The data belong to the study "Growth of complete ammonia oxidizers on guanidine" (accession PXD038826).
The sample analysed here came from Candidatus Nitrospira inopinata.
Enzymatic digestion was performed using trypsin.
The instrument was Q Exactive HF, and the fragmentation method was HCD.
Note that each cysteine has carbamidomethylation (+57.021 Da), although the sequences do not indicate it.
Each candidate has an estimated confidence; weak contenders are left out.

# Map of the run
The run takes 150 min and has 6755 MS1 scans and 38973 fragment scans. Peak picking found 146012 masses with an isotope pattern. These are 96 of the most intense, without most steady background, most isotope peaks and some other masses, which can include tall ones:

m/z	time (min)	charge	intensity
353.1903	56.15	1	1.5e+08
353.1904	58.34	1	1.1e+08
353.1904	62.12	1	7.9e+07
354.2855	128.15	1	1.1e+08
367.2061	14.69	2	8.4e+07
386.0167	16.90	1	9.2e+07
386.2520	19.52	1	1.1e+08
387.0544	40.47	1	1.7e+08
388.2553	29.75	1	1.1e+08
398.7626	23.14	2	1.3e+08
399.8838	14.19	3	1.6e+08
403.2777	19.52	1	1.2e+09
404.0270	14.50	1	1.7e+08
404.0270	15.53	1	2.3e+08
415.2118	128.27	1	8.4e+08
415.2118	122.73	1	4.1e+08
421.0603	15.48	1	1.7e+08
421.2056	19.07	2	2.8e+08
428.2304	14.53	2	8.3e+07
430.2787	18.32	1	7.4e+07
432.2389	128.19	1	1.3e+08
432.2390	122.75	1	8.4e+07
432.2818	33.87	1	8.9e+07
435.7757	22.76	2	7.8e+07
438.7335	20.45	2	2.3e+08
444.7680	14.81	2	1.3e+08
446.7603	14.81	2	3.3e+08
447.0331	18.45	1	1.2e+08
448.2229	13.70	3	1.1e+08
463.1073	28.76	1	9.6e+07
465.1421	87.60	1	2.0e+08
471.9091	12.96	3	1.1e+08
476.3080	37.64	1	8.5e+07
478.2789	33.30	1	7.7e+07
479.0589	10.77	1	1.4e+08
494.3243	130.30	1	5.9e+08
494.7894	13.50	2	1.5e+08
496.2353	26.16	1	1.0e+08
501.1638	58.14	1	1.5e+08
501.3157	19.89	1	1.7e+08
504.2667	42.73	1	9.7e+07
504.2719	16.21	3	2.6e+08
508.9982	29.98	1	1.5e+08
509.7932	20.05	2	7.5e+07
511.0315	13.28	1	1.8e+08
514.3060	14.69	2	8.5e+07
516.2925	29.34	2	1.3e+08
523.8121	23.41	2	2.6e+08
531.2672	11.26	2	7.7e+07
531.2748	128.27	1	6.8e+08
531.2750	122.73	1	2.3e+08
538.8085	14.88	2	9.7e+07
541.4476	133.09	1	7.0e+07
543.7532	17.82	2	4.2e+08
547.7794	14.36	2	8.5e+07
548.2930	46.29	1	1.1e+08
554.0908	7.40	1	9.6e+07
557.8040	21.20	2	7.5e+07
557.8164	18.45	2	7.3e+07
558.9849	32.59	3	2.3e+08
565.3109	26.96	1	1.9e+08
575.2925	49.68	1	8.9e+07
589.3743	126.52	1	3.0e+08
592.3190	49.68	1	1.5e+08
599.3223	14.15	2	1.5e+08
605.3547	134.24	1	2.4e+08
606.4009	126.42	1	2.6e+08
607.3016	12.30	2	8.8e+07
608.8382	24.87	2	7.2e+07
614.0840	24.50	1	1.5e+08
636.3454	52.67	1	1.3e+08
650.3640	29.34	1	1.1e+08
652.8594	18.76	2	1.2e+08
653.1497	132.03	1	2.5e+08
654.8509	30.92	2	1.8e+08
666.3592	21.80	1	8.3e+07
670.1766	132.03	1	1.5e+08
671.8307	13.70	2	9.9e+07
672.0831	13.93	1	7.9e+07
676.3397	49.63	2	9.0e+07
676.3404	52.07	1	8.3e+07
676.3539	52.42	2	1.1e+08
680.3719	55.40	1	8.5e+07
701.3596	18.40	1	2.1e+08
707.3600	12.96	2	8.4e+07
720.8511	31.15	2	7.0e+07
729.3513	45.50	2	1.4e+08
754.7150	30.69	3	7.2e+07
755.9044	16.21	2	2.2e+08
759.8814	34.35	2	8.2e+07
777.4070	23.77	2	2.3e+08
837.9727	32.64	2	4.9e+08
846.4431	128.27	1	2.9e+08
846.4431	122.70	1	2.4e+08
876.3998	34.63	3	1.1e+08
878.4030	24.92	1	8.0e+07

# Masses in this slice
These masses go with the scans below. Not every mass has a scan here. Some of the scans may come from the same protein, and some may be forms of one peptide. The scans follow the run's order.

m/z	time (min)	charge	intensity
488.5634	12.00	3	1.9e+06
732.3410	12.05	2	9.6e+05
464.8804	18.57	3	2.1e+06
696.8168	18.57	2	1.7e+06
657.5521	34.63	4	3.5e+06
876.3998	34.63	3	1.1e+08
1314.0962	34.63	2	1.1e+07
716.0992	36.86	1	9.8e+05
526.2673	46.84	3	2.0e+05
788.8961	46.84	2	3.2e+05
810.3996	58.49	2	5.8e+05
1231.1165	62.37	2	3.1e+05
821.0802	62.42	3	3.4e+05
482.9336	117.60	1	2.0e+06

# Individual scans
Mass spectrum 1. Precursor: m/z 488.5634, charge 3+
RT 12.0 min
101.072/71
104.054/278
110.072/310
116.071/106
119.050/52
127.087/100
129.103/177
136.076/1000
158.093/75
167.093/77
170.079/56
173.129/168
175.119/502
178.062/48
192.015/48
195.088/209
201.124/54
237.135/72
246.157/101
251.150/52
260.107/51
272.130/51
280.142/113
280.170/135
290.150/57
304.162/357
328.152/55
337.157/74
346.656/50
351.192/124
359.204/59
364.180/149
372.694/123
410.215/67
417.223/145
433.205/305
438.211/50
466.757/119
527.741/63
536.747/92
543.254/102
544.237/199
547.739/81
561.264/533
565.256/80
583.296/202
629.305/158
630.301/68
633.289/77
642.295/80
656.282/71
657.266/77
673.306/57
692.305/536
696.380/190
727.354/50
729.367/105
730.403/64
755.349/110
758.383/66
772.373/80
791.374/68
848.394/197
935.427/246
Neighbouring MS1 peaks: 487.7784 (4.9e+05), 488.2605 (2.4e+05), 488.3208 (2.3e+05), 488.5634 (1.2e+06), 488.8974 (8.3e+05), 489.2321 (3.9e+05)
Possible sequences:
1) (+43.01)-YKGHSGVMQEER (55%)
2) YK(+43.01)GHSGVMQEER (35%)
Source protein: Uncharacterized protein (NITINOP_2213, A0A0S4KRT9, Candidatus Nitrospira)
Peak labels (top candidate):
  101.072 imm(Q)
  104.054 imm(M)
  110.072 imm(H)
  136.076 imm(Y)
  158.093 y1-17
  167.093 int. GH-28
  175.119 y1
  195.088 int. GH
  260.107 int. MQ
  272.130 y4-18^2
  304.162 y2
  328.152 b6-18^2
  337.157 b6^2
  346.656 y5^2
  410.215 int. KGHS
  433.205 y3
  527.741 y9-18^2
  536.747 y9^2
  543.254 y4-18
  544.237 y4-17
  561.264 y4
  565.256 y10^2
  629.305 y11^2
  656.282 b6-17
  673.306 b6
  692.305 y5
  755.349 b7-17
  772.373 b7
  791.374 y6
  848.394 y7
  935.427 y8

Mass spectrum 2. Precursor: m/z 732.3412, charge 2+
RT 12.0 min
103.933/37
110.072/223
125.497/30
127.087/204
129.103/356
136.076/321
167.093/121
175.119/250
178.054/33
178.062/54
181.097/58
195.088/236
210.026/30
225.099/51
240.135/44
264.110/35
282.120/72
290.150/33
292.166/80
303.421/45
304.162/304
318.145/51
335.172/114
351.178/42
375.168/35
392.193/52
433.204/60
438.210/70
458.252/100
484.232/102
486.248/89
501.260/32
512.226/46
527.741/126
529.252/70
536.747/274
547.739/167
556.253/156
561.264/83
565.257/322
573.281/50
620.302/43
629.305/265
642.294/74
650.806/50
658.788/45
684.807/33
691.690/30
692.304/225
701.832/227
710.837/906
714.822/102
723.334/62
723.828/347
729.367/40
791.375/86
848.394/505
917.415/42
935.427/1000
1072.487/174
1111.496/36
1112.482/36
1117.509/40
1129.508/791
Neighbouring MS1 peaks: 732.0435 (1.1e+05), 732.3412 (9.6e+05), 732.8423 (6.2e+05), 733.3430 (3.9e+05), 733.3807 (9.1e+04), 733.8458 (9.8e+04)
Possible sequences:
1) YK(+43.01)GHSGVMQEER (75%)
2) (+43.01)-YKGHSGVMQEER (15%)
Source protein: Uncharacterized protein (NITINOP_2213, A0A0S4KRT9, Candidatus Nitrospira)
Peak labels (top candidate):
  110.072 imm(H)
  136.076 imm(Y)
  167.093 int. GH-28
  175.119 y1
  195.088 int. GH
  225.099 int. HS
  264.110 int. GHS-18
  282.120 int. GHS
  304.162 y2
  318.145 b2-17
  335.172 b2
  375.168 b3-17
  392.193 b3
  433.204 y3
  501.260 a4
  512.226 b4-17
  527.741 y9-18^2
  529.252 b4
  536.747 y9^2
  556.253 y10-18^2
  561.264 y4
  565.257 y10^2
  642.294 y11-17^2
  650.806 y11^2
  692.304 y5
  723.334 prec-18^2
  723.828 prec-17^2
  791.375 y6
  848.394 y7
  917.415 y8-18
  935.427 y8
  1072.487 y9
  1111.496 y10-18
  1112.482 y10-17
  1129.508 y10

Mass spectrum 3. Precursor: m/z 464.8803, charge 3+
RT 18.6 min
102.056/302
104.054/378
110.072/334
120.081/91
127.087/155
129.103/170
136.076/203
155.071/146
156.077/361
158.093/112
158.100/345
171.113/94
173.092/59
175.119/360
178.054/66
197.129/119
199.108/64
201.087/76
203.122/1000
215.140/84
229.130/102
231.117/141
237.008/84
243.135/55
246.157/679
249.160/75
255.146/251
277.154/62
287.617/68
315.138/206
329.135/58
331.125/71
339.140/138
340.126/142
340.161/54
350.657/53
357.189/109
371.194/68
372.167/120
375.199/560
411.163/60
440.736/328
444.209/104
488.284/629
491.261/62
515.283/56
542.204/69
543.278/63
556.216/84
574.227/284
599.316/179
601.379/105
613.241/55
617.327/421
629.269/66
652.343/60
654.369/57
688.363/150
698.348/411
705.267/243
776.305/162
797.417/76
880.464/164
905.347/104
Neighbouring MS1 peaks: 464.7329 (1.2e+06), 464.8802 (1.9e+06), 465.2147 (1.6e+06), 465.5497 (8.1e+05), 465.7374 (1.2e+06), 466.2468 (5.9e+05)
Possible sequences:
1) YAHSDMAELEAR (99%)
Source protein: 2-amino-3-ketobutyrate coenzyme A ligase (kbl, A0A0S4KTX8, Candidatus Nitrospira)
Peak labels:
  102.056 imm(E)
  104.054 imm(M)
  110.072 imm(H)
  136.076 imm(Y)
  158.093 y1-17
  173.092 int. AE-28
  175.119 y1
  201.087 int. AE
  215.140 int. EL-28
  229.130 y2-17
  243.135 int. EL
  246.157 y2
  287.617 b5^2
  340.126 int. HSD
  357.189 y3-18
  372.167 b3
  375.199 y3
  411.163 int. AHSD
  488.284 y4
  556.216 b5-18
  574.227 b5
  599.316 y5-18
  617.327 y5
  688.363 y6
  705.267 b6
  776.305 b7
  905.347 b8

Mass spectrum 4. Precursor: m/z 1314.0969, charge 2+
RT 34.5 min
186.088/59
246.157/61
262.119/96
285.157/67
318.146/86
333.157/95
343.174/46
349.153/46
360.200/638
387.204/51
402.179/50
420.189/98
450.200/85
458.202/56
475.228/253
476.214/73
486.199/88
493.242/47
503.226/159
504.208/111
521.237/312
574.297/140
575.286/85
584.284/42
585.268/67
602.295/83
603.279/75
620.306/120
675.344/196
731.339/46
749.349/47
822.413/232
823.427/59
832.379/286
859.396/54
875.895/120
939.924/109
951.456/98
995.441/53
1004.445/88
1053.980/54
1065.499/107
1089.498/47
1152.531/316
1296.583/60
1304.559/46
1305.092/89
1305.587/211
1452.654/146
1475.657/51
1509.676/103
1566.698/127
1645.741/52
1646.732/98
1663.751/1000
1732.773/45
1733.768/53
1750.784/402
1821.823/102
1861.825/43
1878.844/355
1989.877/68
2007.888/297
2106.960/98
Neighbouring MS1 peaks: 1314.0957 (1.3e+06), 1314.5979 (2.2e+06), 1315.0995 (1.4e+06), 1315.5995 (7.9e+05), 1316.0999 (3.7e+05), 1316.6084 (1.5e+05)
Possible sequences:
1) TSFNAVEGASPGGHYSNEFTVDNAR (99%)
Source protein: Short chain amide porin (NITINOP_2921, A0A0S4KUZ2, Candidatus Nitrospira)
Peak labels:
  186.088 int. NA
  246.157 y2
  262.119 int. FN
  285.157 int. NAV
  318.146 b3-18
  333.157 int. FNA
  343.174 y3-17
  349.153 int. SFN
  360.200 y3
  420.189 int. SFNA
  450.200 b4
  458.202 y4-17
  475.228 y4
  493.242 a5
  503.226 b5-18
  504.208 b5-17
  521.237 b5
  574.297 y5
  602.295 b6-18
  603.279 b6-17
  620.306 b6
  675.344 y6
  731.339 b7-18
  749.349 b7
  822.413 y7
  832.379 y15^2
  859.396 b9-18
  875.895 y16^2
  939.924 y18^2
  951.456 y8
  995.441 y19-18^2
  1004.445 y19^2
  1053.980 y20^2
  1065.499 y9
  1089.498 y21^2
  1152.531 y10
  1305.092 prec-18^2
  1305.587 prec-17^2
  1452.654 y12
  1475.657 b15
  1509.676 y13
  1566.698 y14
  1645.741 y15-18
  1646.732 y15-17
  1663.751 y15
  1732.773 y16-18
  1733.768 y16-17
  1750.784 y16
  1821.823 y17
  1861.825 y18-17
  1878.844 y18
  1989.877 y19-18
  2007.888 y19
  2106.960 y20

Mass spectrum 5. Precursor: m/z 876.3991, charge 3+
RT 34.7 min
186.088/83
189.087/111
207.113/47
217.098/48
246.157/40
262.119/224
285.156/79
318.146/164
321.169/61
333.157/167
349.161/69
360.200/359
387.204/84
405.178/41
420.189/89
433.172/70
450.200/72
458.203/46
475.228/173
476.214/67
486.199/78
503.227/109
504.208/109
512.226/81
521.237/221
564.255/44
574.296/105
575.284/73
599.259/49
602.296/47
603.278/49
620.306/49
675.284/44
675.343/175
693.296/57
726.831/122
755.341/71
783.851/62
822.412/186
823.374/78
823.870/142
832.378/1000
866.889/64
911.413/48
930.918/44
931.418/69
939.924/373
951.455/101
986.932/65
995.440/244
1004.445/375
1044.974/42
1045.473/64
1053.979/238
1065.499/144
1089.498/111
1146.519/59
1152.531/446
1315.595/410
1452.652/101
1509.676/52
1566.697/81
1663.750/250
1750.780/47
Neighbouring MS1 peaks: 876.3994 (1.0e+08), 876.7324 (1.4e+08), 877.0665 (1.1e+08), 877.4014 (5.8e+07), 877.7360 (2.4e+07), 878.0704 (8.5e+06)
Same neutral mass as scan 4, at another charge and at about the same time. The peaks in common include that scan's y14, y15, y15^2, y16, y18^2, y19^2, y20^2 and y21^2.
Possible sequences:
1) TSFNAVEGASPGGHYSNEFTVDNAR (99%)
Source protein: Short chain amide porin (NITINOP_2921, A0A0S4KUZ2, Candidatus Nitrospira)
Peak labels:
  186.088 int. NA
  189.087 b2
  246.157 y2
  262.119 int. FN
  285.156 int. NAV
  318.146 b3-18
  333.157 int. FNA
  349.161 int. PGGH
  360.200 y3
  420.189 int. SFNA
  433.172 b4-17
  450.200 b4
  458.203 y4-17
  475.228 y4
  503.227 b5-18
  504.208 b5-17
  512.226 int. PGGHY
  521.237 b5
  574.296 y5
  599.259 int. PGGHYS
  602.296 b6-18
  603.278 b6-17
  620.306 b6
  675.343 y6
  726.831 y12^2
  755.341 y13^2
  783.851 y14^2
  822.412 y7
  823.374 y15-18^2
  823.870 y15-17^2
  832.378 y15^2
  866.889 y16-18^2
  911.413 y17^2
  930.918 y18-18^2
  931.418 y18-17^2
  939.924 y18^2
  951.455 y8
  995.440 y19-18^2
  1004.445 y19^2
  1044.974 y20-18^2
  1045.473 y20-17^2
  1053.979 y20^2
  1065.499 y9
  1089.498 y21^2
  1146.519 y22^2
  1152.531 y10
  1315.595 y11
  1452.652 y12
  1509.676 y13
  1566.697 y14
  1663.750 y15
  1750.780 y16

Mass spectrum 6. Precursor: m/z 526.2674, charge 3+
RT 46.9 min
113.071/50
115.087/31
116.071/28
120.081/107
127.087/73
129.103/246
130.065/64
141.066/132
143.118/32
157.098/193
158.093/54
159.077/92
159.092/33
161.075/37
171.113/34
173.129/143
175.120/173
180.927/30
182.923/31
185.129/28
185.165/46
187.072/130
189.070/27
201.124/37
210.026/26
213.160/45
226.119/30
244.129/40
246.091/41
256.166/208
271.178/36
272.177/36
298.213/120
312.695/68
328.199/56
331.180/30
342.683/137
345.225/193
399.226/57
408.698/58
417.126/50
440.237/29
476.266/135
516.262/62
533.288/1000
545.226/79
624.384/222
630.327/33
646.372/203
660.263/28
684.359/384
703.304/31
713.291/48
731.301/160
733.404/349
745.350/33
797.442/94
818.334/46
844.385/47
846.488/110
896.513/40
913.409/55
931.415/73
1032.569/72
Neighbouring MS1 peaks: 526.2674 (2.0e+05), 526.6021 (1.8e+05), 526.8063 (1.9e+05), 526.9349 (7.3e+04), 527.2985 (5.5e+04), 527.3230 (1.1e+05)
Possible sequences:
1) ADDDKWISIGMGLR (99%)
Source protein: Short chain amide porin (NITINOP_2921, A0A0S4KUZ2, Candidatus Nitrospira)
Peak labels:
  143.118 int. IG-28
  158.093 y1-17
  159.077 a2
  159.092 imm(W)
  161.075 int. GM-28
  171.113 int. IG
  173.129 int. IS-28
  175.120 y1
  187.072 b2
  189.070 int. GM
  201.124 int. IS
  244.129 int. DK
  246.091 int. GMG
  271.178 y2-17
  328.199 y3-17
  345.225 y3
  417.126 b4
  476.266 y4
  516.262 y5-17
  533.288 y5
  545.226 b5
  646.372 y6
  703.304 a6
  713.291 b6-18
  731.301 b6
  733.404 y7
  844.385 b7
  846.488 y8
  913.409 b8-18
  931.415 b8
  1032.569 y9

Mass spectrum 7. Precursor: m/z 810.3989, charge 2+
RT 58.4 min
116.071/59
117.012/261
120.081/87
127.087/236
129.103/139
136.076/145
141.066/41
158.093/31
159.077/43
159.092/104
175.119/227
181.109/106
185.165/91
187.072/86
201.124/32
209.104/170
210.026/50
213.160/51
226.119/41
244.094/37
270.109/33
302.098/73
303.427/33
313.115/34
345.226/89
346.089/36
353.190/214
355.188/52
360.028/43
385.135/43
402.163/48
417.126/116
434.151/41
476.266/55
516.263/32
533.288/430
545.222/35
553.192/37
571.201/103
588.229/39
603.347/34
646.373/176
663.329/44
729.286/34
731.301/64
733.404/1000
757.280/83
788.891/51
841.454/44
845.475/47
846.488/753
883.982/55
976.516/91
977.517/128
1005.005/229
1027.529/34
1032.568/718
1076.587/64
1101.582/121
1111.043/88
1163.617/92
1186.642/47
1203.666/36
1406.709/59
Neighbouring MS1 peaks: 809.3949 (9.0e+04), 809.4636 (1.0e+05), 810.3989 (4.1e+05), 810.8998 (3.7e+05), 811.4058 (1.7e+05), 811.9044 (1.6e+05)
Against scan 6, this peptide measures about 43.00 Da heavier. Shared peaks include that scan's y1, y3, y4, y5, y6, y7, y8 and y9. Shifted by that mass: that scan's b5 to 588.229.
Possible sequences:
1) ADDDK(+43.01)WISIGMGLR (90%)
Source protein: Short chain amide porin (NITINOP_2921, A0A0S4KUZ2, Candidatus Nitrospira)
Peak labels:
  158.093 y1-17
  159.077 a2
  159.092 imm(W)
  175.119 y1
  187.072 b2
  201.124 int. IS
  302.098 b3
  345.226 y3
  346.089 int. DDD
  402.163 int. DDK(+43.01)
  417.126 b4
  476.266 y4
  516.263 y5-17
  533.288 y5
  571.201 b5-17
  588.229 b5
  646.373 y6
  733.404 y7
  757.280 b6-17
  846.488 y8
  1032.568 y9
  1186.642 y10-17
  1203.666 y10

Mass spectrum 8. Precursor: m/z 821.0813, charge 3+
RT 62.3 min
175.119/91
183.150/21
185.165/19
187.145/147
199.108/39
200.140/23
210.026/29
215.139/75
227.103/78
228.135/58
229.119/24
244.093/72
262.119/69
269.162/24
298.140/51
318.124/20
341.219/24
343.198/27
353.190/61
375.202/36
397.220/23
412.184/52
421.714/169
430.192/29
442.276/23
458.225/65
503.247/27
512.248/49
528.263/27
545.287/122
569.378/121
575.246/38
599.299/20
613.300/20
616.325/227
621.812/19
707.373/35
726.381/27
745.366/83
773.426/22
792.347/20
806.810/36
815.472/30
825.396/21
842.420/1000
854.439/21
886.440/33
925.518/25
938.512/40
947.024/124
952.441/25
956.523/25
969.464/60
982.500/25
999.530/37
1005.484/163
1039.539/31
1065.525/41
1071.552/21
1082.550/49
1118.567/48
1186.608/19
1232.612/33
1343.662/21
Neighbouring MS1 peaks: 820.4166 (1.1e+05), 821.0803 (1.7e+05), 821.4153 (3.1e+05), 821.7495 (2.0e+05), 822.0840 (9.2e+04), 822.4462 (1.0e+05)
Possible sequences:
1) TLQDPK(+43.01)QDLFNLYPEAPLCR (90%)
Source protein: Ferredoxin (NITINOP_0224, A0A0S4KPH9, Candidatus Nitrospira)
Peak labels:
  175.119 y1
  187.145 a2
  199.108 int. PE-28
  200.140 int. NL-28
  215.139 b2
  227.103 int. PE
  228.135 int. NL
  229.119 int. DL
  244.093 int. QD
  262.119 int. FN
  269.162 int. PK(+43.01)
  298.140 int. PEA
  318.124 y2-17
  343.198 b3
  375.202 int. LFN
  397.220 int. PK(+43.01)Q
  421.714 y7^2
  458.225 b4
  503.247 y8^2
  512.248 int. QDPK(+43.01)
  528.263 y4-17
  545.287 y4
  599.299 y5-17
  616.325 y5
  726.381 b6
  745.366 y6
  825.396 y7-17
  842.420 y7
  854.439 b7
  952.441 b8-17
  969.464 b8
  1005.484 y8
  1065.525 b9-17
  1082.550 b9
  1118.567 y9
  1232.612 y10
  1343.662 b11

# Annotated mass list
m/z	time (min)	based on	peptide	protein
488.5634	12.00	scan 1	(+43.01)-YKGHSGVMQEER (site uncertain)	Uncharacterized protein (A0A0S4KRT9)
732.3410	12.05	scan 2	YK(+43.01)GHSGVMQEER (site uncertain)	Uncharacterized protein (A0A0S4KRT9)
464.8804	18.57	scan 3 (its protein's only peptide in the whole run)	YAHSDMAELEAR	kbl (rests on one peptide)
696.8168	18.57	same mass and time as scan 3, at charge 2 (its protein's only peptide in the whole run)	YAHSDMAELEAR	kbl (rests on one peptide)
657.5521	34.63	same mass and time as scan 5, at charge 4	TSFNAVEGASPGGHYSNEFTVDNAR	Short chain amide porin (A0A0S4KUZ2)
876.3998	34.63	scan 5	TSFNAVEGASPGGHYSNEFTVDNAR	Short chain amide porin (A0A0S4KUZ2)
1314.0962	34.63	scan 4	TSFNAVEGASPGGHYSNEFTVDNAR	Short chain amide porin (A0A0S4KUZ2)
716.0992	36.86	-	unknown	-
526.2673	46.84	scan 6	ADDDKWISIGMGLR	Short chain amide porin (A0A0S4KUZ2)
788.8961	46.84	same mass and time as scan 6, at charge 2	ADDDKWISIGMGLR	Short chain amide porin (A0A0S4KUZ2)
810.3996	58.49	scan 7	ADDDK(+43.01)WISIGMGLR	Short chain amide porin (A0A0S4KUZ2)
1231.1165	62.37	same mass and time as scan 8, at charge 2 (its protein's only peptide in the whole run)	TLQDPK(+43.01)QDLFNLYPEAPLCR	Ferredoxin (A0A0S4KPH9) (rests on one peptide)
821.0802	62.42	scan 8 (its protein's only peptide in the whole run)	TLQDPK(+43.01)QDLFNLYPEAPLCR	Ferredoxin (A0A0S4KPH9) (rests on one peptide)
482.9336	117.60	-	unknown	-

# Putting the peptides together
- Scans 4, 5, 6 and 7: 2 peptides of Short chain amide porin (NITINOP_2921, A0A0S4KUZ2, Candidatus Nitrospira). These scans cover residues 40-78 of its 435 residues.